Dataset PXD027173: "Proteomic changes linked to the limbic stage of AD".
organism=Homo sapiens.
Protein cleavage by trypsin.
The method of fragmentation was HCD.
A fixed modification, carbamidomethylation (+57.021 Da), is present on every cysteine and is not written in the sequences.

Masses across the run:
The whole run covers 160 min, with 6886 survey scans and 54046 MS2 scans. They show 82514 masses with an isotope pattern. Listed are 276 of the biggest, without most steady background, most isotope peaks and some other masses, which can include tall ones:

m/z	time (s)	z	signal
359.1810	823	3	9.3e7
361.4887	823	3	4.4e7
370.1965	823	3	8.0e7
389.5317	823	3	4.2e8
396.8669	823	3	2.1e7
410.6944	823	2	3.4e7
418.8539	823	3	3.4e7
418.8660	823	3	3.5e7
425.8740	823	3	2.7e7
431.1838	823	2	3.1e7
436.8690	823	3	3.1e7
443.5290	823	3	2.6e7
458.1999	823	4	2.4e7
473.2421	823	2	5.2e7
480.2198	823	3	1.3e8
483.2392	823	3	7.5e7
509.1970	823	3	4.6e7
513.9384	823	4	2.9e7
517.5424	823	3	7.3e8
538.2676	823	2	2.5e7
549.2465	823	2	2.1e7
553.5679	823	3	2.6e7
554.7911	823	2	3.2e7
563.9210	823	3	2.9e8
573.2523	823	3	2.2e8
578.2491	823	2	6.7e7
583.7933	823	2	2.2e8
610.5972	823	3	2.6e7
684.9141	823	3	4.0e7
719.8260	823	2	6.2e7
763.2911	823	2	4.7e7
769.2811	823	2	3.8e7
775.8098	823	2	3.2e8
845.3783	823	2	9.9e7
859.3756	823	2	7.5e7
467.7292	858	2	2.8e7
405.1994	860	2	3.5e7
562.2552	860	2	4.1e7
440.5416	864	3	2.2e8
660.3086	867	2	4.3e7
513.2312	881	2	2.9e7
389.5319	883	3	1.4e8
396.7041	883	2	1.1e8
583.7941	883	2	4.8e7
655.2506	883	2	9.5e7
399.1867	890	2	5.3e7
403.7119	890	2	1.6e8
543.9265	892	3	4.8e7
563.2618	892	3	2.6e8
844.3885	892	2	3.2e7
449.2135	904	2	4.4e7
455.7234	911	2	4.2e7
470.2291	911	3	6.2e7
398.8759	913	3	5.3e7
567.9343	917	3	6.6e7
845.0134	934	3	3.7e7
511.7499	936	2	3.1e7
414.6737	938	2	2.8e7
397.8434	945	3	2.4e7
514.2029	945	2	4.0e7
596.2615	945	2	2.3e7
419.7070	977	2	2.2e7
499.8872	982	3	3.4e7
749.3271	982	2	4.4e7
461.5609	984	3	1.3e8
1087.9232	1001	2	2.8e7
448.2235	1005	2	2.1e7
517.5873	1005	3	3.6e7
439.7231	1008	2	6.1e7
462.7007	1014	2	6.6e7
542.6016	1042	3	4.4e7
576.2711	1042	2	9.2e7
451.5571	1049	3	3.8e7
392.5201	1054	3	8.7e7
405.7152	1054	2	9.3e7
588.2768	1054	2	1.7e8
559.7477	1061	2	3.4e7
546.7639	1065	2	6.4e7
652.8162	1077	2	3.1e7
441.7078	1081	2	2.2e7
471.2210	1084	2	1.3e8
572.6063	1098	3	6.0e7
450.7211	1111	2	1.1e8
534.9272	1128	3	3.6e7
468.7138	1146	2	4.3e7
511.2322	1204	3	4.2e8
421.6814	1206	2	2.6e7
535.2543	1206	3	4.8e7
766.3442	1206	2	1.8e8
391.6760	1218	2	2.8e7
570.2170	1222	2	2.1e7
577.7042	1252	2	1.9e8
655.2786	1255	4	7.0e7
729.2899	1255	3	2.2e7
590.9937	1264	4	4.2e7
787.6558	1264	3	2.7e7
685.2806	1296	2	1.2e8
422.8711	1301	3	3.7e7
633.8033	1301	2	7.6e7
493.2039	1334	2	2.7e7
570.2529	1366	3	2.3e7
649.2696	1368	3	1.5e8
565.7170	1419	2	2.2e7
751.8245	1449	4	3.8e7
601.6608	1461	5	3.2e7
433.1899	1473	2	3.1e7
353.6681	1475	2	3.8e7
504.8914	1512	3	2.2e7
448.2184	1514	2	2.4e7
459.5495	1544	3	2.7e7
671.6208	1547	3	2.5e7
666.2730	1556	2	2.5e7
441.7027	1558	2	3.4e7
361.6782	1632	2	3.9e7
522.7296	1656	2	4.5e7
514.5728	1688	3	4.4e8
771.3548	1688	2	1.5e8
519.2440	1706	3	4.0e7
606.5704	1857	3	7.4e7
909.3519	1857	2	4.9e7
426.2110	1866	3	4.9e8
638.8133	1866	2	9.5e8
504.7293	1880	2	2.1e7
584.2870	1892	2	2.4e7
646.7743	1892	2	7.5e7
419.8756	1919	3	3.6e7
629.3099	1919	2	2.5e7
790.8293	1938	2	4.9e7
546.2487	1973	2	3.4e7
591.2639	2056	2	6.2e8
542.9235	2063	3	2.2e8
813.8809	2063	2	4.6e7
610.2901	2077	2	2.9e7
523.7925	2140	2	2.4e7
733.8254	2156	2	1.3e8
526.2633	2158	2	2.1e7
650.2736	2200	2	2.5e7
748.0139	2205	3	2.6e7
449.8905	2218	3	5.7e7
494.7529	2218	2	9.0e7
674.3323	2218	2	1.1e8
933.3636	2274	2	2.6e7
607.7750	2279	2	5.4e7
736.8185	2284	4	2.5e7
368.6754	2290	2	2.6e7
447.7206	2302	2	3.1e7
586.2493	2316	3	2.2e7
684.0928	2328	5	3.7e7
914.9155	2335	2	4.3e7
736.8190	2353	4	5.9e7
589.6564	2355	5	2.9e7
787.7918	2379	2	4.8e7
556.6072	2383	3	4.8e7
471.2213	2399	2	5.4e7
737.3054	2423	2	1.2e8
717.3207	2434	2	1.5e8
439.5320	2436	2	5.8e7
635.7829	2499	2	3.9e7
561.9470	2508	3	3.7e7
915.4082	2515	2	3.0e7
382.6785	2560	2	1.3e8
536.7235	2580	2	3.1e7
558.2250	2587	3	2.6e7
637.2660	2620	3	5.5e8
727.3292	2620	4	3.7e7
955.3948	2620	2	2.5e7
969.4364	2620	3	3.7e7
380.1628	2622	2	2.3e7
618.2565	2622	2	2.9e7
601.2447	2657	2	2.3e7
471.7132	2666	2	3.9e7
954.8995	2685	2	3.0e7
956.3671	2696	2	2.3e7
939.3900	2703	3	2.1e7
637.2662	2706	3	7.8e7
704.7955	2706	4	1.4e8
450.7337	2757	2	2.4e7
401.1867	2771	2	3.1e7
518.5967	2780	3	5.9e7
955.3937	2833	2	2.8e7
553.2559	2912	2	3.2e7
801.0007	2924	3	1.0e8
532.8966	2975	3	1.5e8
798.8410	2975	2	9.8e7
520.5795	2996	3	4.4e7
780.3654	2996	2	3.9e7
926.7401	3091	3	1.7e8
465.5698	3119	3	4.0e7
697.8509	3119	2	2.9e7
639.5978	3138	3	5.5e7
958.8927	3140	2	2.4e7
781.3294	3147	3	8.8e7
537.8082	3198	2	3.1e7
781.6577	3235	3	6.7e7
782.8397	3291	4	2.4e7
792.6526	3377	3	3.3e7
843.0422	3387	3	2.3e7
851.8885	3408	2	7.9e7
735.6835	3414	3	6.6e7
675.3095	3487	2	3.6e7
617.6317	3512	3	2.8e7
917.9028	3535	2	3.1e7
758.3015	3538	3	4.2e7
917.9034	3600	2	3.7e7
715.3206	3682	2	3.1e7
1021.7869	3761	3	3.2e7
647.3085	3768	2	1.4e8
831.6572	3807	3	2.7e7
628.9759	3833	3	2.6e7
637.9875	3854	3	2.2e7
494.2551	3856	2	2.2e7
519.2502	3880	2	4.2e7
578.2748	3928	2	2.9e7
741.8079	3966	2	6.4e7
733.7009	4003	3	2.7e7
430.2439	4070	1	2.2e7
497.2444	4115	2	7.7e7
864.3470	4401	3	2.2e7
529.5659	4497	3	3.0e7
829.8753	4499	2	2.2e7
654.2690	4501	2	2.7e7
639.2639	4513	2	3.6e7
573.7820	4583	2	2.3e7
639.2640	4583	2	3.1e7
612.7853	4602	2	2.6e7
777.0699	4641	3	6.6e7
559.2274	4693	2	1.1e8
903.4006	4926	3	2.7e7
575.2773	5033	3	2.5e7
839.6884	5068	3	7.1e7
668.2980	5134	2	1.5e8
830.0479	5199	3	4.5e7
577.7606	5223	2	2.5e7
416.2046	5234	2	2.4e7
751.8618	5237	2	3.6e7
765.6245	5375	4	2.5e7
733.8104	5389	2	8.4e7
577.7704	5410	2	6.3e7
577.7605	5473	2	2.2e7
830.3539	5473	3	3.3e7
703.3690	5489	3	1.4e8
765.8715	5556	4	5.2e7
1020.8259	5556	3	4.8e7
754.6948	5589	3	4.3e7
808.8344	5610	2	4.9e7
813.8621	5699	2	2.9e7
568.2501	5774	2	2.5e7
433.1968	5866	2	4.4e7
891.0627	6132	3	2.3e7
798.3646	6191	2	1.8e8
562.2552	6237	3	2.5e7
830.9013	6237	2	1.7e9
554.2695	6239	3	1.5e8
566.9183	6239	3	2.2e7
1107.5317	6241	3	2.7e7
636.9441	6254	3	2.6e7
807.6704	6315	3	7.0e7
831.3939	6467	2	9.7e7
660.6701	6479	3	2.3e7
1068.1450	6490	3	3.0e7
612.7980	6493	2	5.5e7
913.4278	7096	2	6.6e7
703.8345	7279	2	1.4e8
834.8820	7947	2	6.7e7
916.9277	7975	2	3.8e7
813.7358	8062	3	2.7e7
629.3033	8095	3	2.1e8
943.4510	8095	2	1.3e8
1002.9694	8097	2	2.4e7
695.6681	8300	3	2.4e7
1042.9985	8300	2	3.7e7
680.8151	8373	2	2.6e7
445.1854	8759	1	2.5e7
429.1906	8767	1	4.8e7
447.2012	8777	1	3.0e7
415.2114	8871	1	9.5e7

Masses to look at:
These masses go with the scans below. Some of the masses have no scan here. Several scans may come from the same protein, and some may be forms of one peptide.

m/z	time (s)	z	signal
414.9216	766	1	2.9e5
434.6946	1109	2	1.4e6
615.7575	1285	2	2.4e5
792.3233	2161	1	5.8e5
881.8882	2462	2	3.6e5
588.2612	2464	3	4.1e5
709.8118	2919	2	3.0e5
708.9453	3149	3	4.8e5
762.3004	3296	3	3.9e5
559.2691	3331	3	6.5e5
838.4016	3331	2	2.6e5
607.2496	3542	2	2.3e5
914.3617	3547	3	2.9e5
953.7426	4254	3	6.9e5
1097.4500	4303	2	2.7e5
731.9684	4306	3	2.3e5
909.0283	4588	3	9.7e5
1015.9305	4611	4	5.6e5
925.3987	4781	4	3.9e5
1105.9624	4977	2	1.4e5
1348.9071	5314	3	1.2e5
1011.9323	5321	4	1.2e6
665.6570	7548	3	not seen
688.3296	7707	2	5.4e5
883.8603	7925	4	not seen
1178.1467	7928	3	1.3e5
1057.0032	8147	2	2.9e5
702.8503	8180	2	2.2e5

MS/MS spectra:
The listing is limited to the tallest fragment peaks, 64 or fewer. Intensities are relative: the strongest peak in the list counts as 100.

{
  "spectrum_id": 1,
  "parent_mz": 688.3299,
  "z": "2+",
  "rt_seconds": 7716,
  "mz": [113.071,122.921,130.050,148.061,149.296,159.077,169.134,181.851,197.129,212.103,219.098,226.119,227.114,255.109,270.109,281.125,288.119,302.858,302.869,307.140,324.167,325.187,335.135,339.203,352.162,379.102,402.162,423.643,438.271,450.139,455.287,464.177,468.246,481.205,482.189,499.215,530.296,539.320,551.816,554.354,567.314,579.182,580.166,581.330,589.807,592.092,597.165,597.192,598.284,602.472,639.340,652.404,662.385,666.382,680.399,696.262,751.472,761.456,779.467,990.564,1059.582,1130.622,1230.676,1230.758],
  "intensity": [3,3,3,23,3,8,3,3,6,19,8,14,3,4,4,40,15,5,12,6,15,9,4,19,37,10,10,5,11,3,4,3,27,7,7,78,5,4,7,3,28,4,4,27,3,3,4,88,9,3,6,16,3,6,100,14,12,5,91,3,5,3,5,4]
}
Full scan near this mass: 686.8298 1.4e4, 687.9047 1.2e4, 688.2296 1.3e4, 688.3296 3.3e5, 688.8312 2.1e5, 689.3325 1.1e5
Top candidate: EKET[Phospho]GALYKEK
Probability: 60%
Annotation: 567.314 [y4]; 680.399 [y5 +L]; 696.262 [b6]; 662.385 [y5-H2O]; 598.284 [b6-H3PO4]; 639.340 [parent-H3PO4++]

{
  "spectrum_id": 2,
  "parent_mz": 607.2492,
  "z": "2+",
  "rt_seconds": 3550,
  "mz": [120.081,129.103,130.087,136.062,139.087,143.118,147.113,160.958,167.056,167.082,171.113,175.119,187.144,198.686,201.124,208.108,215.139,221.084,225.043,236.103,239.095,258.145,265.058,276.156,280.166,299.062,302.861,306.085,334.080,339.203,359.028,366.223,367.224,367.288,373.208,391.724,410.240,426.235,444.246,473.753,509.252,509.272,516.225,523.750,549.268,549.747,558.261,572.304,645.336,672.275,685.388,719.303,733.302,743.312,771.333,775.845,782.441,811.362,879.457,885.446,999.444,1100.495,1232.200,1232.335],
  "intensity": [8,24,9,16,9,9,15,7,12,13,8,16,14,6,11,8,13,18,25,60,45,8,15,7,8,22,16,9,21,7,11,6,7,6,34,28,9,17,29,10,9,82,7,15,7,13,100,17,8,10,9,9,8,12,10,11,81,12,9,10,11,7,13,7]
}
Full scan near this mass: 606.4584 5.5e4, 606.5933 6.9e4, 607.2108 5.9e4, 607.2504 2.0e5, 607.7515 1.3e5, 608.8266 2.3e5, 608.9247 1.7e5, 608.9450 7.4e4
Top candidate: S[Phospho]PS[Phospho]PLQAPEK
Probability: 99%
Annotation: 147.113 [y1 +K]; 276.156 [y2 +E]; 373.208 [y3 +P]; 444.246 [y4 +A]; 572.304 [y5 +Q]; 685.388 [y6 +L]; 782.441 [y7 +P]; 391.724 [y7++]; 523.750 [y9++ +PS[Phospho]]; 265.058 [b2 +S[Phospho]P]; 129.103 [y1-H2O]; 130.087 [y1-NH3]; 258.145 [y2-H2O]; 426.235 [y4-H2O]; 167.082 [b2-H3PO4]; 334.080 [b3-H3PO4]; 672.275 [b6-H3PO4]; 743.312 [b7-H3PO4]; 558.261 [parent-H3PO4++]; 339.203 [internal PLQ]; 410.240 [internal PLQA]

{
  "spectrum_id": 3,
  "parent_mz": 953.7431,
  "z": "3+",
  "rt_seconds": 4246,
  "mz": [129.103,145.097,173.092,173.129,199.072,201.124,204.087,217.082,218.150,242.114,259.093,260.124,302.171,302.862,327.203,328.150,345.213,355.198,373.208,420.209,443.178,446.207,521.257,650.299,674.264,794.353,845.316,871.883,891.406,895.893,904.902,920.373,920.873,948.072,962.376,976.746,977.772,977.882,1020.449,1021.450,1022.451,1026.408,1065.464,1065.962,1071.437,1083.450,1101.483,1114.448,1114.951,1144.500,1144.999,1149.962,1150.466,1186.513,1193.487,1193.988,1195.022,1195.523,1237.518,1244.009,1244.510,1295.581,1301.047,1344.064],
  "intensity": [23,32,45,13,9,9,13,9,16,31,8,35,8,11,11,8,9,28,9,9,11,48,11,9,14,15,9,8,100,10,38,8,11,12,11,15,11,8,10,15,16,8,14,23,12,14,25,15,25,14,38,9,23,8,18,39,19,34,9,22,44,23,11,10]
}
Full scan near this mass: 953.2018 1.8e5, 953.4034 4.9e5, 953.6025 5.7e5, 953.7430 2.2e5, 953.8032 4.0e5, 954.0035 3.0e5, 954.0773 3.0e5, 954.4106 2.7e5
Top candidate: TASLTSASSVDGSRPQACTHSES[Phospho]SEGLG
Probability: 20%
Competing matches: TASLTSASSVDGSRPQACTHSESS[Phospho]EGLG, 20%; TASLTSASSVDGSRPQACTHS[Phospho]ESSEGLG, 20%; TASLTSASSVDGSRPQACT[Phospho]HSESSEGLG, 15%
Annotation (top candidate): 920.373 [y17++]; 977.882 [y18++ +D]; 1114.448 [y21++ +SSV]; 1149.962 [y22++ +A]; 1193.487 [y23++ +S]; 1244.009 [y24++ +T]; 1344.064 [y26++ +SL]; 173.092 [b2 +TA]; 260.124 [b3 +S]; 373.208 [b4 +L]; 1065.464 [y21-H3PO4++]; 1144.500 [y23-H3PO4++]; 1195.022 [y24-H3PO4++]; 242.114 [b3-H2O]; 355.198 [b4-H2O]; 145.097 [a2]; 345.213 [a4]; 948.072 [parent-NH3+++]; 302.171 [internal SLT]; 920.873 [y17++ 13C]; 1065.962 [y21-H3PO4++ 13C]; 1114.951 [y21++ 13C]; 1144.999 [y23-H3PO4++ 13C]; 1150.466 [y22++ 13C]; 1193.988 [y23++ 13C]; 1195.523 [y24-H3PO4++ 13C]; 1244.510 [y24++ 13C]

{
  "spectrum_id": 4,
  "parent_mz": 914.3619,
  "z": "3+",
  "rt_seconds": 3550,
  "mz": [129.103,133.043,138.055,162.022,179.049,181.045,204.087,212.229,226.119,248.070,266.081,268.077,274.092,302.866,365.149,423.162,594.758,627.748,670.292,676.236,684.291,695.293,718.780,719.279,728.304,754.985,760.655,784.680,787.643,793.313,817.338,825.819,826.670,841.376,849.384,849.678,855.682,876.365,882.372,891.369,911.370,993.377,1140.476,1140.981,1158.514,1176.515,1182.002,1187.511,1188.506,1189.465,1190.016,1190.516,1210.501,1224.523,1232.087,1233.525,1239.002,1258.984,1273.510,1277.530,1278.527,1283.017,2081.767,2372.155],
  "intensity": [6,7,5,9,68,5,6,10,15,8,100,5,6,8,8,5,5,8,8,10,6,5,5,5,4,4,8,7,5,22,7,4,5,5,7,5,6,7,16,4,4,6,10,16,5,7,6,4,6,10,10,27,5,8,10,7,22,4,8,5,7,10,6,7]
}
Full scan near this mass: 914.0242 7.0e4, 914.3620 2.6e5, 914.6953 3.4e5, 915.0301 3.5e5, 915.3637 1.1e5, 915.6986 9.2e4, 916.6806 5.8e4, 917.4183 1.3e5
Top candidate: PQACTHSES[Phospho]SEGLGQVNHTM[Oxidation]EVSC
Probability: 50%
Competing matches: PQACTHSESS[Phospho]EGLGQVNHTM[Oxidation]EVSC, 35%
Annotation (top candidate): 179.049 [y1 +C]; 266.081 [y2 +S]; 365.149 [y3 +V]; 993.377 [y8]; 1277.530 [y11 +GQV]; 226.119 [b2 +PQ]; 695.293 [b6]; 911.370 [b8 +SE]; 676.236 [b12++]; 248.070 [y2-H2O]; 1273.510 [b23-NH3++]; 133.043 [imm. C(cam)]; 1278.527 [y11 13C]

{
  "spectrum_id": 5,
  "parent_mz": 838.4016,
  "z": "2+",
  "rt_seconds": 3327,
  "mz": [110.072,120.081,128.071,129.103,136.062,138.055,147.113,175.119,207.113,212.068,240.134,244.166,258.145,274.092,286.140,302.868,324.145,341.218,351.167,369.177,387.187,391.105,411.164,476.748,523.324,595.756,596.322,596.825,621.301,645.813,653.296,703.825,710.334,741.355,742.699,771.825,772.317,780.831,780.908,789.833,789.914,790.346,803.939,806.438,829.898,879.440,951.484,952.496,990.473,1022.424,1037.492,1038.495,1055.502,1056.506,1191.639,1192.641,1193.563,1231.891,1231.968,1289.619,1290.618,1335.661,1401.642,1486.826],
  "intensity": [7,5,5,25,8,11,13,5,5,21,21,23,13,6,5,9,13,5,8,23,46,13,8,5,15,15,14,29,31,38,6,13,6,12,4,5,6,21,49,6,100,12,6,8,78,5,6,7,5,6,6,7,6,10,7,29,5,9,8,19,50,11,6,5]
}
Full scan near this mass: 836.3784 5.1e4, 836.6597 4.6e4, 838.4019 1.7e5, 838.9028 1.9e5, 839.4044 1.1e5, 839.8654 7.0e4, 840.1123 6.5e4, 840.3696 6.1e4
Top candidate: EKEPGEQASVPLS[Phospho]PK
Probability: 90%
Annotation: 147.113 [y1 +K]; 244.166 [y2 +P]; 411.164 [y3 +S[Phospho]]; 621.301 [y5 +PL]; 1289.619 [y12]; 258.145 [b2 +EK]; 387.187 [b3 +E]; 1055.502 [b10]; 129.103 [y1-H2O]; 523.324 [y5-H3PO4]; 1191.639 [y12-H3PO4]; 596.322 [y12-H3PO4++]; 1401.642 [y13-NH3]; 240.134 [b2-H2O]; 369.177 [b3-H2O]; 1037.492 [b10-H2O]; 1038.495 [b10-H2O 13C]

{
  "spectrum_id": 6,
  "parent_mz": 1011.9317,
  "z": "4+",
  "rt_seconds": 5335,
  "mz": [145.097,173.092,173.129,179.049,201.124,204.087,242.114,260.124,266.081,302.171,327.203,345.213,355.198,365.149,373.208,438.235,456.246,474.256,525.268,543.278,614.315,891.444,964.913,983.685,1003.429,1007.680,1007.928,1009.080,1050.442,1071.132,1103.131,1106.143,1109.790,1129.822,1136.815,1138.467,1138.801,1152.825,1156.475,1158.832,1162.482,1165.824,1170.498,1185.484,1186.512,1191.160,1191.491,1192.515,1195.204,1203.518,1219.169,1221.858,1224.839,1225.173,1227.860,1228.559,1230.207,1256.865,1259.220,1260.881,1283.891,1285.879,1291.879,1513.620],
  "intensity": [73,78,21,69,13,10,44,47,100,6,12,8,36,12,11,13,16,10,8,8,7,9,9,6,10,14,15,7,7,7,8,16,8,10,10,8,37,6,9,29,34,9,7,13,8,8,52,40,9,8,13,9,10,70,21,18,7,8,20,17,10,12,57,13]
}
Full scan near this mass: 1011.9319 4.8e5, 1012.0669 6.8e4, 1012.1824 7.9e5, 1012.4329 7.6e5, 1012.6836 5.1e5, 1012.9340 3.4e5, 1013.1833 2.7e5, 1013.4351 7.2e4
Top candidate: TASLTSASS[Phospho]VDGSRPQACTHSESSEGLGQVNHTMEVSC
Probability: 15%
Competing matches: TASLTSAS[Phospho]SVDGSRPQACTHSESSEGLGQVNHTMEVSC, 10%; TASLTSASSVDGS[Phospho]RPQACTHSESSEGLGQVNHTMEVSC, 10%; TASLTSASSVDGSRPQACTHS[Phospho]ESSEGLGQVNHTMEVSC, 5%
Annotation (top candidate): 179.049 [y1 +C]; 266.081 [y2 +S]; 365.149 [y3 +V]; 1138.467 [y31+++]; 1191.160 [y33+++ +SA]; 1224.839 [y34+++ +T]; 173.092 [b2 +TA]; 260.124 [b3 +S]; 373.208 [b4 +L]; 474.256 [b5 +T]; 242.114 [b3-H2O]; 355.198 [b4-H2O]; 456.246 [b5-H2O]; 543.278 [b6-H2O]; 614.315 [b7-H2O]; 145.097 [a2]; 345.213 [a4]; 1007.680 [parent-NH3++++]; 173.129 [internal SL-CO]; 201.124 [internal SL]; 302.171 [internal SLT]; 1007.928 [parent-NH3++++ 13C]

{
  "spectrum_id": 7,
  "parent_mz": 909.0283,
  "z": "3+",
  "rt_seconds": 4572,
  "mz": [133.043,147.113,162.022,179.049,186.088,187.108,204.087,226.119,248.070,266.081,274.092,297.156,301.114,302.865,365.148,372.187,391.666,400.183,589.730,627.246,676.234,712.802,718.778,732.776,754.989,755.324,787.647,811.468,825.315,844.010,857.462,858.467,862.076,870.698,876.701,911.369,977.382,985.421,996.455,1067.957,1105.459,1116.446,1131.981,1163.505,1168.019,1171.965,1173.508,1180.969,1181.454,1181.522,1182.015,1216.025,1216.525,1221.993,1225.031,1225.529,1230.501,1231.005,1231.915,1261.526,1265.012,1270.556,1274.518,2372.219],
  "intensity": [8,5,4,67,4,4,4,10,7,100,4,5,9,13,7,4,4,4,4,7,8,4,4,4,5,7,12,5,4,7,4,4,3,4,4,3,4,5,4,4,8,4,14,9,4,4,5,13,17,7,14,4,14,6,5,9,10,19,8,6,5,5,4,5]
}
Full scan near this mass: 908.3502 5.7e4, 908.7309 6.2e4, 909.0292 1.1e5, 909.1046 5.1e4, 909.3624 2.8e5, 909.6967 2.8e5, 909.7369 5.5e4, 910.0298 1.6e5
Top candidate: PQACTHSES[Phospho]SEGLGQVNHTMEVSC
Probability: 50%
Competing matches: PQACTHSESS[Phospho]EGLGQVNHTMEVSC, 45%
Annotation (top candidate): 179.049 [y1 +C]; 266.081 [y2 +S]; 365.148 [y3 +V]; 977.382 [y8]; 1261.526 [y11 +GQV]; 226.119 [b2 +PQ]; 297.156 [b3 +A]; 391.666 [b7++]; 911.369 [b8 +E]; 676.234 [b12++]; 732.776 [b13++ +L]; 825.315 [b15++ +GQ]; 1116.446 [b20++]; 1180.969 [b21++ +E]; 1230.501 [b22++ +V]; 248.070 [y2-H2O]; 627.246 [b12-H3PO4++]; 1131.981 [b21-H3PO4++]; 1171.965 [b21-H2O++]; 1181.522 [b22-H3PO4++]; 1221.993 [b22-NH3++]; 1225.031 [b23-H3PO4++]; 1265.012 [b23-H2O++]; 186.088 [internal GQ]; 187.108 [internal VS]; 133.043 [imm. C(cam)]; 1182.015 [b22-H3PO4++ 13C]; 1225.529 [b23-H3PO4++ 13C]; 1231.005 [b22++ 13C]

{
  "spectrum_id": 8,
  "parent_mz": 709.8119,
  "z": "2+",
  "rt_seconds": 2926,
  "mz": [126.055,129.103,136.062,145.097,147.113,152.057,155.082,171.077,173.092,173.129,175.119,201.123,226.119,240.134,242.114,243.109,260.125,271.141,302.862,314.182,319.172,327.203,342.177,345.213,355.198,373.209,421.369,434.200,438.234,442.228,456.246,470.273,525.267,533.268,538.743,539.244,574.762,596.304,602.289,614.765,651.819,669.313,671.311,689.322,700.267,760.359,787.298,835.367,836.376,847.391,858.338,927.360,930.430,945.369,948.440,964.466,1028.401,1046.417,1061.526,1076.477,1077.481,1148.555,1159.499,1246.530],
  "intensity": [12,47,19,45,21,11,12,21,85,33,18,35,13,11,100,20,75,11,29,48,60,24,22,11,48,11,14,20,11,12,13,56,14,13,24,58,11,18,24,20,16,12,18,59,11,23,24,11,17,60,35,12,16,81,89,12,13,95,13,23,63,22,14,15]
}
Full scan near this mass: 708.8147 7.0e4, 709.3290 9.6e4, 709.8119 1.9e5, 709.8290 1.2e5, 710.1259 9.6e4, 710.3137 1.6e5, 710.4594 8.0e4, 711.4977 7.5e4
Top candidate: TASLTSASS[Phospho]VDGSR
Probability: 98%
Annotation: 175.119 [y1 +R]; 319.172 [y3 +GS]; 434.200 [y4 +D]; 533.268 [y5 +V]; 700.267 [y6 +S[Phospho]]; 787.298 [y7 +S]; 858.338 [y8 +A]; 945.369 [y9 +S]; 1046.417 [y10 +T]; 1159.499 [y11 +L]; 1246.530 [y12 +S]; 173.092 [b2 +TA]; 260.125 [b3 +S]; 373.209 [b4 +L]; 602.289 [y6-H3PO4]; 689.322 [y7-H3PO4]; 760.359 [y8-H3PO4]; 847.391 [y9-H3PO4]; 927.360 [y9-H2O]; 948.440 [y10-H3PO4]; 1028.401 [y10-H2O]; 1061.526 [y11-H3PO4]; 1148.555 [y12-H3PO4]; 614.765 [y12-H2O++]; 155.082 [b2-H2O]; 242.114 [b3-H2O]; 355.198 [b4-H2O]; 456.246 [b5-H2O]; 145.097 [a2]; 345.213 [a4]; 173.129 [internal SL-CO]; 201.123 [internal SL]

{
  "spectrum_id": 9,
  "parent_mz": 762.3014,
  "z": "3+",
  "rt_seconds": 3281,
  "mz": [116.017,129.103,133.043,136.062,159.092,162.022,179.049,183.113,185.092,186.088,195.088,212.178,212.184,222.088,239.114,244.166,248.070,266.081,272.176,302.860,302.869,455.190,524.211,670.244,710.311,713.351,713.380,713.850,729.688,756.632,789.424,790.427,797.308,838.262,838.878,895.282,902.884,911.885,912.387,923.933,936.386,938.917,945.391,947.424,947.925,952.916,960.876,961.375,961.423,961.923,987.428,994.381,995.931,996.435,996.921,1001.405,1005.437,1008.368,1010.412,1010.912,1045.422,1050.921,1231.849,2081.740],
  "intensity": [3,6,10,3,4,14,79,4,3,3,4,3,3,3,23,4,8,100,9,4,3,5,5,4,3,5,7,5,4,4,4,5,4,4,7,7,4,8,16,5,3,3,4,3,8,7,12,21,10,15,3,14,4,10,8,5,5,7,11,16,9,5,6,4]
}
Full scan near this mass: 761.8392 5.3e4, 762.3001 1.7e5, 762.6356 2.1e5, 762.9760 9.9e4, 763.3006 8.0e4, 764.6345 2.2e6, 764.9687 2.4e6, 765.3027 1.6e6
Top candidate: THSES[Phospho]SEGLGQVNHTM[Oxidation]EVSC
Probability: 65%
Competing matches: THSESS[Phospho]EGLGQVNHTM[Oxidation]EVSC, 20%
Annotation (top candidate): 179.049 [y1 +C]; 266.081 [y2 +S]; 239.114 [b2 +TH]; 455.190 [b4 +SE]; 838.262 [b7 +S[Phospho]SE]; 895.282 [b8 +G]; 1008.368 [b9 +L]; 960.876 [b17++]; 1010.412 [b18++ +V]; 248.070 [y2-H2O]; 524.211 [b5-H3PO4]; 797.308 [b8-H3PO4]; 911.885 [b17-H3PO4++]; 961.423 [b18-H3PO4++]; 1001.405 [b18-H2O++]; 1045.422 [b19-NH3++]; 756.632 [parent-NH3+++]; 186.088 [internal GQ]; 133.043 [imm. C(cam)]; 912.387 [b17-H3PO4++ 13C]; 961.375 [b17++ 13C]; 961.923 [b18-H3PO4++ 13C]; 1010.912 [b18++ 13C]

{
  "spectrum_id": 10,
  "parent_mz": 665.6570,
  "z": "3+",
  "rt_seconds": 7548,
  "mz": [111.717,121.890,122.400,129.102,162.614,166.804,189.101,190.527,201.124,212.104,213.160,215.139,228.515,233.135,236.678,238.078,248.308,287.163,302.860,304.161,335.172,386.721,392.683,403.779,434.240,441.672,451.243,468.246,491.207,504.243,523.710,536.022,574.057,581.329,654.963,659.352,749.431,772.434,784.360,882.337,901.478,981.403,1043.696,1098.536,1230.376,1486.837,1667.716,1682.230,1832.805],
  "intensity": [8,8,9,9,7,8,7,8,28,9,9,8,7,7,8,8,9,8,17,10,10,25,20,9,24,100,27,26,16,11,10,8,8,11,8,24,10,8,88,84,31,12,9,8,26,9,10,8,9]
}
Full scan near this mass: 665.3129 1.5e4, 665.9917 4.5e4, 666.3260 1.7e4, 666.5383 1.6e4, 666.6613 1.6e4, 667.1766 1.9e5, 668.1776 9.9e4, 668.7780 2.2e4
Top candidate: unidentified

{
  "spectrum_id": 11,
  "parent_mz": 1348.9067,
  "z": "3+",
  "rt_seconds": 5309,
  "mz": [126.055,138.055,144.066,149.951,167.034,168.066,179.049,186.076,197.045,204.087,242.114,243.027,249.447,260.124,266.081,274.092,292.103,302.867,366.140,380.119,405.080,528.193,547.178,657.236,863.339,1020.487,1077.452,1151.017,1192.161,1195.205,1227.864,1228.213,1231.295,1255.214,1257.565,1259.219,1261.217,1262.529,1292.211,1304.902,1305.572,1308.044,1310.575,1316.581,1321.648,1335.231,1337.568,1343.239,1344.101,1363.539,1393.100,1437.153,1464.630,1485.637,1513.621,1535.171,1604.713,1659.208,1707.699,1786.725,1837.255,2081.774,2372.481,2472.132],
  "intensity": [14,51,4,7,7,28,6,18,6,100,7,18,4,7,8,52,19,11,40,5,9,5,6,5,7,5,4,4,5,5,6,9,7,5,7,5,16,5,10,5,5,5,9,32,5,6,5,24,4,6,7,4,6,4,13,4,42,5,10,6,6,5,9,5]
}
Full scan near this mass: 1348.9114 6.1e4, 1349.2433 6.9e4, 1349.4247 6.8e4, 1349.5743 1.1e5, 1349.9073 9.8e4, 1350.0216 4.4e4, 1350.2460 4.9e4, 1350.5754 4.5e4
Top candidate: TASLTSASSVDGSRPQACTHSESS[Phospho]EGLGQVNHTMEVSC
Probability: 15%
Competing matches: TASLTSASSVDGSRPQACTHS[Phospho]ESSEGLGQVNHTMEVSC, 10%; TASLTSASSVDGS[Phospho]RPQACTHSESSEGLGQVNHTMEVSC, 10%; TASLTSASSVDGSRPQACTHSES[Phospho]SEGLGQVNHTMEVSC, 10%
Annotation (top candidate): 179.049 [y1 +C]; 266.081 [y2 +S]; 863.339 [y7]; 1262.529 [y35+++]; 260.124 [b3 +TAS]; 1020.487 [b11]; 242.114 [b3-H2O]; 1151.017 [b23-NH3++]; 1343.239 [parent-NH3+++]

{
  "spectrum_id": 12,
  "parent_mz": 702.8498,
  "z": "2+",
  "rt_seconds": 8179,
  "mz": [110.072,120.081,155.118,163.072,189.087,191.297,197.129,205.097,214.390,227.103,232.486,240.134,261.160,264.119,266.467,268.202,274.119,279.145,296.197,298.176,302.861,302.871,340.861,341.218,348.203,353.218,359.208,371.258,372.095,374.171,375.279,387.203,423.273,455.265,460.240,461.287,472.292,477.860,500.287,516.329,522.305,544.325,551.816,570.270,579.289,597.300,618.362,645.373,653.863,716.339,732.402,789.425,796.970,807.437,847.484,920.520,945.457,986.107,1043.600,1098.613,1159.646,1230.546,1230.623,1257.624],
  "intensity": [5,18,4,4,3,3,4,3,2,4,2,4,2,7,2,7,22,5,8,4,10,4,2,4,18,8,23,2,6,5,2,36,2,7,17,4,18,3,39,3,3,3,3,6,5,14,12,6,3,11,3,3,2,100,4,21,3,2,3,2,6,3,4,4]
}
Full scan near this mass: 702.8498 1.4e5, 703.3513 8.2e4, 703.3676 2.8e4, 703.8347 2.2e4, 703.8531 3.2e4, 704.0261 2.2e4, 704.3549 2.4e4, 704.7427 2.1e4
Top candidate: FGS[Phospho]LLPIHPVTSG
Probability: 99%
Annotation: 163.072 [y2 +SG]; 264.119 [y3 +T]; 460.240 [y5 +PV]; 597.300 [y6 +H]; 807.437 [y8 +PI]; 920.520 [y9 +L]; 1257.624 [y12 +GS[Phospho]L]; 205.097 [b2 +FG]; 372.095 [b3 +S[Phospho]]; 945.457 [b8]; 579.289 [y6-H2O]; 789.425 [y8-H2O]; 551.816 [y11-H3PO4++]; 1159.646 [y12-H3PO4]; 274.119 [b3-H3PO4]; 387.203 [b4-H3PO4]; 500.287 [b5-H3PO4]; 847.484 [b8-H3PO4]; 1043.600 [b10-H3PO4]; 522.305 [b10-H3PO4++]; 653.863 [parent-H3PO4++]; 189.087 [internal TS]; 197.129 [internal PV]; 298.176 [internal PVT]; 348.203 [internal PIH]; 461.287 [internal LPIH]; 544.325 [internal PIHPV]; 645.373 [internal PIHPVT]; 110.072 [imm. H]; 120.081 [imm. F]

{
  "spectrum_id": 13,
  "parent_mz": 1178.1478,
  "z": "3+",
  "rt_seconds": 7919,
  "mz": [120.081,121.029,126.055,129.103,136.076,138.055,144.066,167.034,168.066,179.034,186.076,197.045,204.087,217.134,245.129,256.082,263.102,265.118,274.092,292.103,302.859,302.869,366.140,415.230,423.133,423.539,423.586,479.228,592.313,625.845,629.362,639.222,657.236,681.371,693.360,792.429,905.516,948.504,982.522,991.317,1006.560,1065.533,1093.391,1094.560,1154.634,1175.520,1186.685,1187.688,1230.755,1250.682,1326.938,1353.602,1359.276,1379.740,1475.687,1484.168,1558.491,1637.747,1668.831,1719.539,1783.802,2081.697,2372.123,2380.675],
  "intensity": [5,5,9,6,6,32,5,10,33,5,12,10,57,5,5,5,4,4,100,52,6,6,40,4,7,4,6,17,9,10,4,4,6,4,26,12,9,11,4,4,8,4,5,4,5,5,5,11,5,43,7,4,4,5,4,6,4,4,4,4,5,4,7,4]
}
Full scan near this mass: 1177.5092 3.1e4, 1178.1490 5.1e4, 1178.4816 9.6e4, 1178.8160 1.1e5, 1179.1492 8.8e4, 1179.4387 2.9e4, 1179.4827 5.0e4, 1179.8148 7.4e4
Top candidate: YEQDSGHDS[Phospho]GSEDACFDSSQPFTLVTIGM[Oxidation]QK
Probability: 30%
Competing matches: YEQDS[Phospho]GHDSGSEDACFDSSQPFTLVTIGM[Oxidation]QK, 25%; YEQDSGHDSGS[Phospho]EDACFDSSQPFTLVTIGM[Oxidation]QK, 20%; YEQDSGHDSGSEDACFDS[Phospho]SQPFTLVTIGM[Oxidation]QK, 10%
Annotation (top candidate): 479.228 [y4]; 592.313 [y5 +I]; 693.360 [y6 +T]; 792.429 [y7 +V]; 905.516 [y8 +L]; 1006.560 [y9 +T]; 1250.682 [y11 +PF]; 625.845 [y11++]; 1558.491 [b14]; 129.103 [y1-H2O]; 415.230 [y4-CH4SO]; 629.362 [y6-CH4SO]; 1186.685 [y11-CH4SO]; 265.118 [a2]; 423.133 [internal CFD]; 120.081 [imm. F]; 136.076 [imm. Y]

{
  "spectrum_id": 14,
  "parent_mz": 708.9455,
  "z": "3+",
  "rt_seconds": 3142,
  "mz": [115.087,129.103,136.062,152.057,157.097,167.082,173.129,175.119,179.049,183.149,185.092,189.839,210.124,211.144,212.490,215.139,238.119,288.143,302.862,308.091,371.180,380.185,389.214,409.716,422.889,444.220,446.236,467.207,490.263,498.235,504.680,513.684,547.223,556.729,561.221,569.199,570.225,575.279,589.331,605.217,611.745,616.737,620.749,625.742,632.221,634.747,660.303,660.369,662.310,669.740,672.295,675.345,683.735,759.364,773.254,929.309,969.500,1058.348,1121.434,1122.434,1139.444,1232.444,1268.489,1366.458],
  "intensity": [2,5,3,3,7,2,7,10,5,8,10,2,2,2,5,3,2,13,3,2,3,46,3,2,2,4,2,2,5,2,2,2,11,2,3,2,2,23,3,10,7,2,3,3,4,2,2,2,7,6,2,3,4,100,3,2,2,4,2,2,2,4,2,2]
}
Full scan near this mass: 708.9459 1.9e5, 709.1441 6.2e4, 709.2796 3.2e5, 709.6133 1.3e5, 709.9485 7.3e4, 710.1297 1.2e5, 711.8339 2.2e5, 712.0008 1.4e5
Top candidate: not identified

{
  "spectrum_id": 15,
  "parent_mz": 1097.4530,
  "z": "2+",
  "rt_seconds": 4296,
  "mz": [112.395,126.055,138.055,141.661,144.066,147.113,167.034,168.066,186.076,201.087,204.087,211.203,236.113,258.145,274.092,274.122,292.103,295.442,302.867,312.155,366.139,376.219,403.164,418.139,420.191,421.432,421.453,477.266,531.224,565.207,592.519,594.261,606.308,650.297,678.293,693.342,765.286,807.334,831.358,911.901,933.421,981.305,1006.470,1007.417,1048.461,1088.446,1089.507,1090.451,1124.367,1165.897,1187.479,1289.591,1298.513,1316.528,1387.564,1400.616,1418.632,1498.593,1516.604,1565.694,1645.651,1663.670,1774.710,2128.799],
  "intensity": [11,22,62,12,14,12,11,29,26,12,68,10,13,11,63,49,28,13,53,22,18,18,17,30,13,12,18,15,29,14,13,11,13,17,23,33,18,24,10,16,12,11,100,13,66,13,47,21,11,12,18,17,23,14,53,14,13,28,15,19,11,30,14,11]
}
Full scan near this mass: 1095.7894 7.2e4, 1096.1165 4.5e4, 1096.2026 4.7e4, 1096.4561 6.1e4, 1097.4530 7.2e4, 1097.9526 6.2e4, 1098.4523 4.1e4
Top candidate: ICEQFEAET[Phospho]PTDSETTQK
Probability: 98%
Annotation: 147.113 [y1 +K]; 376.219 [y3 +TQ]; 477.266 [y4 +T]; 606.308 [y5 +E]; 693.342 [y6 +S]; 1006.470 [y9 +PTD]; 1187.479 [y10 +T[Phospho]]; 1316.528 [y11 +E]; 1387.564 [y12 +A]; 1516.604 [y13 +E]; 1663.670 [y14 +F]; 274.122 [b2 +IC]; 403.164 [b3 +E]; 531.224 [b4 +Q]; 678.293 [b5 +F]; 807.334 [b6 +E]; 1007.417 [b8 +AE]; 258.145 [y2-NH3]; 1089.507 [y10-H3PO4]; 1298.513 [y11-H2O]; 1289.591 [y12-H3PO4]; 1418.632 [y13-H3PO4]; 1498.593 [y13-H2O]; 1565.694 [y14-H3PO4]; 1645.651 [y14-H2O]; 1774.710 [y15-NH3]; 911.901 [y16-H3PO4++]; 1090.451 [b9-H3PO4]; 650.297 [a5]; 1048.461 [parent-H3PO4++]; 1088.446 [parent-H2O++]; 201.087 [internal EA]; 418.139 [internal CEQ]; 565.207 [internal CEQF]

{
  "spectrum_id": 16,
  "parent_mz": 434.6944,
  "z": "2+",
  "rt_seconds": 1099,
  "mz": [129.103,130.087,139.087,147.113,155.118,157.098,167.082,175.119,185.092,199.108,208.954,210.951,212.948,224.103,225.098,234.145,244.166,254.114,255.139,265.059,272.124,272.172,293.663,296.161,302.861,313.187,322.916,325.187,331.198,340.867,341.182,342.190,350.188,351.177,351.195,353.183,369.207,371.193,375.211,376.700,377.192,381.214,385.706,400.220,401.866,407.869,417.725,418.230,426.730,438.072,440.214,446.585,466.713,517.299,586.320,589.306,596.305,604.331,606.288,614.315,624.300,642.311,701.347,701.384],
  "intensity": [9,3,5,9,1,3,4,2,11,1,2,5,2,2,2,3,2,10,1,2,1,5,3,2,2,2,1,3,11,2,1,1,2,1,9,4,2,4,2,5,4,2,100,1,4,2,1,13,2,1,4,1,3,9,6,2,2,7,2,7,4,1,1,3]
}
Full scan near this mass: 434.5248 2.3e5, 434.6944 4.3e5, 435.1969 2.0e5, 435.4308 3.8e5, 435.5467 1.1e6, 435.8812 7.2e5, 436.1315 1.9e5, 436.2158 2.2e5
Top candidate: S[Phospho]PSVSPSK
Probability: 98%
Annotation: 147.113 [y1 +K]; 234.145 [y2 +S]; 331.198 [y3 +P]; 418.230 [y4 +S]; 517.299 [y5 +V]; 604.331 [y6 +S]; 701.384 [y7 +P]; 351.195 [y7++]; 265.059 [b2 +S[Phospho]P]; 129.103 [y1-H2O]; 130.087 [y1-NH3]; 313.187 [y3-H2O]; 400.220 [y4-H2O]; 586.320 [y6-H2O]; 293.663 [y6-H2O++]; 342.190 [y7-H2O++]; 167.082 [b2-H3PO4]; 254.114 [b3-H3PO4]; 353.183 [b4-H3PO4]; 440.214 [b5-H3PO4]; 624.300 [b7-H3PO4]; 385.706 [parent-H3PO4++]; 157.098 [internal PS-CO]; 185.092 [internal PS]; 272.124 [internal SPS]; 371.193 [internal PSVS]

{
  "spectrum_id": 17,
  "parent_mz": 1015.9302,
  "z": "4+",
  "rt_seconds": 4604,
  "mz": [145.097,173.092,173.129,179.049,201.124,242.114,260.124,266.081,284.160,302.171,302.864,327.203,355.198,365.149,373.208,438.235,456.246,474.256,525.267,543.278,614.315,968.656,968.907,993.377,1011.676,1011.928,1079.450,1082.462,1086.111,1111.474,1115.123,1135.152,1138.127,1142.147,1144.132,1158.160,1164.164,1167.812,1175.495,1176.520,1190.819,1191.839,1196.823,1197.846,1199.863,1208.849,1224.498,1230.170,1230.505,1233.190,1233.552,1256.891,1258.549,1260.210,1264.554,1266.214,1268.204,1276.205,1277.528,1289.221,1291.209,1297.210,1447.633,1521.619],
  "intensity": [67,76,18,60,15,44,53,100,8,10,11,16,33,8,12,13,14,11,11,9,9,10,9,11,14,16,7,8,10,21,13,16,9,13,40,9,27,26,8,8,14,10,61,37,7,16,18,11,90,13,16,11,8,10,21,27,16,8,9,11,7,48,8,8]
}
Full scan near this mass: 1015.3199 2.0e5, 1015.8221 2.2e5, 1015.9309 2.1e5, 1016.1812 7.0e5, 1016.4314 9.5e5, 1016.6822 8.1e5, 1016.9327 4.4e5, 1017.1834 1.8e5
Top candidate: TASLTSASS[Phospho]VDGSRPQACTHSESSEGLGQVNHTM[Oxidation]EVSC
Probability: 25%
Competing matches: TASLTSAS[Phospho]SVDGSRPQACTHSESSEGLGQVNHTM[Oxidation]EVSC, 15%; TASLTSASSVDGS[Phospho]RPQACTHSESSEGLGQVNHTM[Oxidation]EVSC, 15%; TASLTSASSVDGSRPQACTHS[Phospho]ESSEGLGQVNHTM[Oxidation]EVSC, 10%
Annotation (top candidate): 179.049 [y1 +C]; 266.081 [y2 +S]; 365.149 [y3 +V]; 993.377 [y8]; 1277.528 [y11 +GQV]; 1447.633 [y13 +GL]; 1230.170 [y34+++]; 173.092 [b2 +TA]; 260.124 [b3 +S]; 373.208 [b4 +L]; 474.256 [b5 +T]; 242.114 [b3-H2O]; 355.198 [b4-H2O]; 456.246 [b5-H2O]; 543.278 [b6-H2O]; 614.315 [b7-H2O]; 1082.462 [b21-H2O++]; 1258.549 [b25-H3PO4++]; 145.097 [a2]; 1011.676 [parent-NH3++++]; 173.129 [internal SL-CO]; 201.124 [internal SL]; 284.160 [internal SLT-H2O]; 302.171 [internal SLT]; 1011.928 [parent-NH3++++ 13C]

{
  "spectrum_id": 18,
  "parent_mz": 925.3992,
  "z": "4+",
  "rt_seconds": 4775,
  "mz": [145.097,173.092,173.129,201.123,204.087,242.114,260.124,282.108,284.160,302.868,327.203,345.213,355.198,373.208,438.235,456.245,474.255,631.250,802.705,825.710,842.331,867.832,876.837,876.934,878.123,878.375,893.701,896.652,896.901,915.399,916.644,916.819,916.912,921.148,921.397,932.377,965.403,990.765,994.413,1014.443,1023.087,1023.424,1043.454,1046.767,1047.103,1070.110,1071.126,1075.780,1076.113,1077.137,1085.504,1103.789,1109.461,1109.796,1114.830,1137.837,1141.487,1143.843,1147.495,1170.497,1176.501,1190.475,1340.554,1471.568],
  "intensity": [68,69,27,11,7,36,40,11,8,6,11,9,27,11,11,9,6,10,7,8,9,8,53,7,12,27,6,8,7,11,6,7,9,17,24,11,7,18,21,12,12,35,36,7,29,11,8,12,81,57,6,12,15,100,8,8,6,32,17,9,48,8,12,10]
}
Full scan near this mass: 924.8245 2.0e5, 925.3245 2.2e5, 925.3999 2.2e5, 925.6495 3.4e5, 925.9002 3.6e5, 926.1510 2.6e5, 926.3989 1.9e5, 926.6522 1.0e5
Top candidate: TASLTSAS[Phospho]SVDGSRPQACTHSESSEGLGQVNHTME
Probability: 20%
Competing matches: TASLTSASS[Phospho]VDGSRPQACTHSESSEGLGQVNHTME, 15%; TASLTSASSVDGS[Phospho]RPQACTHSESSEGLGQVNHTME, 10%; TASLTSASSVDGSRPQACTHS[Phospho]ESSEGLGQVNHTME, 10%
Annotation (top candidate): 631.250 [y5]; 915.399 [y8 +GQV]; 1085.504 [y10 +GL]; 1023.087 [y28+++]; 1046.767 [y29+++ +A]; 1075.780 [y30+++ +S]; 1109.461 [y31+++ +T]; 173.092 [b2 +TA]; 260.124 [b3 +S]; 373.208 [b4 +L]; 474.255 [b5 +T]; 242.114 [b3-H2O]; 355.198 [b4-H2O]; 456.245 [b5-H2O]; 145.097 [a2]; 345.213 [a4]; 921.148 [parent-NH3++++]; 921.397 [parent-NH3++++ 13C]; 1023.424 [y28+++ 13C]

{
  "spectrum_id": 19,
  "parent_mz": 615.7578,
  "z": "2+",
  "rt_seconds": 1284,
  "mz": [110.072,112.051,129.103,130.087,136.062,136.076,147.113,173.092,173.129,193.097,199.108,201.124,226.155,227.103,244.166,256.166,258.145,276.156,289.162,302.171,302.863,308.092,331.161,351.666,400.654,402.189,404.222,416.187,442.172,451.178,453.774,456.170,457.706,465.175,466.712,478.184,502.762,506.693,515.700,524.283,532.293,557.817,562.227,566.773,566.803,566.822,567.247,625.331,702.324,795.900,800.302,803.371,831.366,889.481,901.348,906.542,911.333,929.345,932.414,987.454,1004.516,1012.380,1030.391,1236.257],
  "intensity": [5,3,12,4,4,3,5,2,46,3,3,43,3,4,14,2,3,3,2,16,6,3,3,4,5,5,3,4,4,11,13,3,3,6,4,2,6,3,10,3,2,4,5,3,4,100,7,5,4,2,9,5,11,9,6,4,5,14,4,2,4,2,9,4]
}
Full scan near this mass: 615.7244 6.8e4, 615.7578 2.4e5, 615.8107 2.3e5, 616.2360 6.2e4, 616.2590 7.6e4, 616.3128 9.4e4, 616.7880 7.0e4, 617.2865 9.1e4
Top candidate: no peptide assigned

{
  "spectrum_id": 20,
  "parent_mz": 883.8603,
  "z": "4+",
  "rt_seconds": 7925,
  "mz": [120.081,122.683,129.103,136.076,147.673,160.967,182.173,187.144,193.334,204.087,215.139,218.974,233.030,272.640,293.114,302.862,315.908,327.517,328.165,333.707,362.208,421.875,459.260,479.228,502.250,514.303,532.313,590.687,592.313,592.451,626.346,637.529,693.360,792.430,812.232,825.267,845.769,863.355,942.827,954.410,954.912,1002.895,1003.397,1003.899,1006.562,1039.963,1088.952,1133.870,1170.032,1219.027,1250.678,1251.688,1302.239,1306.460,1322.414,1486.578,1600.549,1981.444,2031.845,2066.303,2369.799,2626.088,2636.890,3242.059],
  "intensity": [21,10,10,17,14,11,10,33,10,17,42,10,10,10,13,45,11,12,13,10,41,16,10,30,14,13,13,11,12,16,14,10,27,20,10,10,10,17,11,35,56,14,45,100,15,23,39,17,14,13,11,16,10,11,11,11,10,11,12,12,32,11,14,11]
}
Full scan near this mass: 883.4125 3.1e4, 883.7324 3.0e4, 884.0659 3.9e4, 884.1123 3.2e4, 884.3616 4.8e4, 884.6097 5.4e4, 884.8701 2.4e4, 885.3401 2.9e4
Top candidate: YEQDS[Phospho]GHDSGSEDACFDSSQPFTLVTIGM[Oxidation]QK
Probability: 15%
Competing matches: YEQDSGHDS[Phospho]GSEDACFDSSQPFTLVTIGM[Oxidation]QK, 15%; YEQDSGHDSGS[Phospho]EDACFDSSQPFTLVTIGM[Oxidation]QK, 10%; YEQDSGHDSGSEDACFDSS[Phospho]QPFTLVTIGM[Oxidation]QK, 10%
Annotation (top candidate): 479.228 [y4]; 592.313 [y5 +I]; 693.360 [y6 +T]; 792.430 [y7 +V]; 1006.562 [y9 +TL]; 1250.678 [y11 +PF]; 293.114 [b2 +YE]; 129.103 [y1-H2O]; 120.081 [imm. F]; 136.076 [imm. Y]; 1251.688 [y11 13C]

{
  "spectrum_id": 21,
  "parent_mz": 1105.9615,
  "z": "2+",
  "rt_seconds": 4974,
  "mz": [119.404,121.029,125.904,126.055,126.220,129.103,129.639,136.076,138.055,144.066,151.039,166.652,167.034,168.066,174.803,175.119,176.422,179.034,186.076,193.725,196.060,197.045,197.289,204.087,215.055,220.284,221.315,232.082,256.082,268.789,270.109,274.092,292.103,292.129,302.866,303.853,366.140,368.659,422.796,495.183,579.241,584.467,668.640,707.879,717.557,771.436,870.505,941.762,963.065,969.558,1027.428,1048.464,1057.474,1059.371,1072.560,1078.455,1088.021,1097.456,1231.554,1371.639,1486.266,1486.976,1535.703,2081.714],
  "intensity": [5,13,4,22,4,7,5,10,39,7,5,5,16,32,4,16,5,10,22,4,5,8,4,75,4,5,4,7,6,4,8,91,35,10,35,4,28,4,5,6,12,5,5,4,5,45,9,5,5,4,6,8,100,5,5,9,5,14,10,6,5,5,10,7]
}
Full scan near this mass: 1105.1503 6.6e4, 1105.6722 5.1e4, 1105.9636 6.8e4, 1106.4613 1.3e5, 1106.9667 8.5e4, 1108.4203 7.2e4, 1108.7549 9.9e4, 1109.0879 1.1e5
Top candidate: SAYQEYDS[Phospho]DSDVPEELKR
Probability: 80%
Competing matches: SAYQEY[Phospho]DSDSDVPEELKR, 5%
Annotation (top candidate): 175.119 [y1 +R]; 771.436 [y6]; 870.505 [y7 +V]; 1072.560 [y9 +SD]; 579.241 [b5]; 1371.639 [y12-H3PO4]; 1097.456 [parent-NH3++]; 136.076 [imm. Y]

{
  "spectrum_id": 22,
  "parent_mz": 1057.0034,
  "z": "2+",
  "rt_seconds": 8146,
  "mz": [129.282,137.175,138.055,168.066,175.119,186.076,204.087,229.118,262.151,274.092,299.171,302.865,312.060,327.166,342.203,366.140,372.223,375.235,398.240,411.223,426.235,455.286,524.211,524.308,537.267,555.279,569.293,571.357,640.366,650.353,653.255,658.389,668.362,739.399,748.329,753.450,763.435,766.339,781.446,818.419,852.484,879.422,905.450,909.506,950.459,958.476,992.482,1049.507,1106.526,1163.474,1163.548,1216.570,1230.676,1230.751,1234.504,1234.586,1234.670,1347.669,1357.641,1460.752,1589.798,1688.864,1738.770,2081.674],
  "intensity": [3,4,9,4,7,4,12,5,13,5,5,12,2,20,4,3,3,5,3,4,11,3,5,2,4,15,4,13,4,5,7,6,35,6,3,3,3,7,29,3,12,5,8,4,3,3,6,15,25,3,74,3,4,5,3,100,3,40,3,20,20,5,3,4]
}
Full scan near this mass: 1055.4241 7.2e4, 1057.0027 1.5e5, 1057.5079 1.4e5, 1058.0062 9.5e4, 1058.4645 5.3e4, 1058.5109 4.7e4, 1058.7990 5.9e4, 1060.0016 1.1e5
Top candidate: SGS[Phospho]IVELIAGGGSSCSPVLSR
Probability: 55%
Competing matches: S[Phospho]GSIVELIAGGGSSCSPVLSR, 45%
Annotation (top candidate): 175.119 [y1 +R]; 262.151 [y2 +S]; 375.235 [y3 +L]; 571.357 [y5 +PV]; 658.389 [y6 +S]; 818.419 [y7 +C]; 905.450 [y8 +S]; 992.482 [y9 +S]; 1049.507 [y10 +G]; 1106.526 [y11 +G]; 1163.548 [y12 +G]; 1234.586 [y13 +A]; 1347.669 [y14 +I]; 1460.752 [y15 +L]; 1589.798 [y16 +E]; 1688.864 [y17 +V]; 312.060 [b3 +SGS[Phospho]]; 524.211 [b5 +IV]; 653.255 [b6 +E]; 766.339 [b7 +L]; 879.422 [b8 +I]; 950.459 [b9 +A]; 1738.770 [b18]; 1216.570 [y13-H2O]; 327.166 [b4-H3PO4]; 426.235 [b5-H3PO4]; 555.279 [b6-H3PO4]; 668.362 [b7-H3PO4]; 748.329 [b7-H2O]; 781.446 [b8-H3PO4]; 852.484 [b9-H3PO4]; 909.506 [b10-H3PO4]; 1357.641 [b15-H3PO4]; 229.118 [internal VE]; 299.171 [internal IAGG]; 342.203 [internal IVE]; 455.286 [internal IVEL]

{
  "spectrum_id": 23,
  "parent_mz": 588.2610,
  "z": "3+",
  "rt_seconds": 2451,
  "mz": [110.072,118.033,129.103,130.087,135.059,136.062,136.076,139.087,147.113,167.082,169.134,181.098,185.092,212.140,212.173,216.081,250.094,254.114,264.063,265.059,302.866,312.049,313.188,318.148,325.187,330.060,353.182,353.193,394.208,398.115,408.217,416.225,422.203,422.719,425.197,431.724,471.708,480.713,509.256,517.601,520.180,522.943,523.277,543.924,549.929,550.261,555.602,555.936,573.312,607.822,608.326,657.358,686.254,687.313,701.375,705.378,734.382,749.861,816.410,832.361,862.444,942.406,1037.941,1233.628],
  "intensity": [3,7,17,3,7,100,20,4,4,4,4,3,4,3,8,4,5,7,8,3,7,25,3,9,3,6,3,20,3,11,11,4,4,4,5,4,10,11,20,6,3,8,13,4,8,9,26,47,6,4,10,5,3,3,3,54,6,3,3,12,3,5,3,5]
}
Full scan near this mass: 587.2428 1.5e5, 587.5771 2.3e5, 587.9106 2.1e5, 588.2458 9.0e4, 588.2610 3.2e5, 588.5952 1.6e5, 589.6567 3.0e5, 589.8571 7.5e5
Top candidate: S[Phospho]PSVS[Phospho]PSKQPVSTSSK
Probability: 98%
Annotation: 147.113 [y1 +K]; 509.256 [y5]; 608.326 [y6 +V]; 705.378 [y7 +P]; 353.193 [y7++]; 573.312 [y11++]; 749.861 [y14++ +SVS[Phospho]]; 265.059 [b2 +S[Phospho]P]; 129.103 [y1-H2O]; 130.087 [y1-NH3]; 816.410 [y8-NH3]; 408.217 [y8-H2O++]; 607.822 [y12-H3PO4++]; 657.358 [y13-H3PO4++]; 167.082 [b2-H3PO4]; 254.114 [b3-H3PO4]; 353.182 [b4-H3PO4]; 520.180 [b5-H3PO4]; 832.361 [b8-H3PO4]; 480.713 [b9-H3PO4++]; 555.602 [parent-H3PO4+++]; 313.188 [internal PSK]; 325.187 [internal QPV]; 555.936 [parent-H3PO4+++ 13C]

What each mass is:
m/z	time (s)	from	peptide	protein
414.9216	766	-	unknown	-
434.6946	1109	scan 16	S[Phospho]PSVSPSK	VPS50
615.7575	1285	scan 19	unknown	-
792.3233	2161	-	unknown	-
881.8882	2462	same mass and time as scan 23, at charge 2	S[Phospho]PSVS[Phospho]PSKQPVSTSSK	VPS50
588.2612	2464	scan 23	S[Phospho]PSVS[Phospho]PSKQPVSTSSK	VPS50
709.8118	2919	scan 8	TASLTSASS[Phospho]VDGSR	NDRG4
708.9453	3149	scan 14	unknown	-
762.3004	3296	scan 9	THSES[Phospho]SEGLGQVNHTM[Oxidation]EVSC (site uncertain)	NDRG4
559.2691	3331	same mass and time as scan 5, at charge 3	EKEPGEQASVPLS[Phospho]PK	HTT
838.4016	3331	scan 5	EKEPGEQASVPLS[Phospho]PK	HTT
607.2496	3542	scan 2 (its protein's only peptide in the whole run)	S[Phospho]PS[Phospho]PLQAPEK	EFR3B (rests on one peptide)
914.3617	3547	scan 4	PQACTHSES[Phospho]SEGLGQVNHTM[Oxidation]EVSC (site uncertain)	NDRG4
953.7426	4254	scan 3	TASLTSASSVDGSRPQACTHSES[Phospho]SEGLG (only a guess)	NDRG4, if the peptide is right
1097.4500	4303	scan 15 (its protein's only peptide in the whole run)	ICEQFEAET[Phospho]PTDSETTQK	PEX19 (rests on one peptide)
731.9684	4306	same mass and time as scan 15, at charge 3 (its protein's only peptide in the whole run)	ICEQFEAET[Phospho]PTDSETTQK	PEX19 (rests on one peptide)
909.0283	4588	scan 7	PQACTHSES[Phospho]SEGLGQVNHTMEVSC (site uncertain)	NDRG4
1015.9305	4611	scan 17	TASLTSASS[Phospho]VDGSRPQACTHSESSEGLGQVNHTM[Oxidation]EVSC (only a guess)	NDRG4, if the peptide is right
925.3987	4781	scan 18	TASLTSAS[Phospho]SVDGSRPQACTHSESSEGLGQVNHTME (only a guess)	NDRG4, if the peptide is right
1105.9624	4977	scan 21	SAYQEYDS[Phospho]DSDVPEELKR (site uncertain)	VPS50
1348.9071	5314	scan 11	TASLTSASSVDGSRPQACTHSESS[Phospho]EGLGQVNHTMEVSC (only a guess)	NDRG4, if the peptide is right
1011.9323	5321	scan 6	TASLTSASS[Phospho]VDGSRPQACTHSESSEGLGQVNHTMEVSC (only a guess)	NDRG4, if the peptide is right
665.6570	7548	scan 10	unknown	-
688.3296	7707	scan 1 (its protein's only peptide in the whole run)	EKET[Phospho]GALYKEK (uncertain)	UGGT1, if the peptide is right (rests on one peptide)
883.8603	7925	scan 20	YEQDS[Phospho]GHDSGSEDACFDSSQPFTLVTIGM[Oxidation]QK (only a guess)	TRIM36, if the peptide is right
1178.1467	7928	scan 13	YEQDSGHDS[Phospho]GSEDACFDSSQPFTLVTIGM[Oxidation]QK (site uncertain)	TRIM36
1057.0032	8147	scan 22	SGS[Phospho]IVELIAGGGSSCSPVLSR (site uncertain)	HTT
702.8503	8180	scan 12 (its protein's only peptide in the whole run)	FGS[Phospho]LLPIHPVTSG	PTPA (rests on one peptide)

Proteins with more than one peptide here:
- Scans 4, 7, 8 and 9: 3 peptides of Protein NDRG4 (NDRG4, Q9ULP0). These scans cover residues 315-352 of its 352 residues. Scans 3, 6, 11, 17 and 18 may belong here too.
- Scans 5 and 22: 2 peptides of Huntingtin (HTT, P42858). These scans cover residues 417-437 and 1187-1201 of its 3142 residues.
- Scans 16, 21 and 23: 3 peptides of Syndetin (VPS50, Q96JG6). These scans cover residues 494-509 and 552-569 of its 964 residues.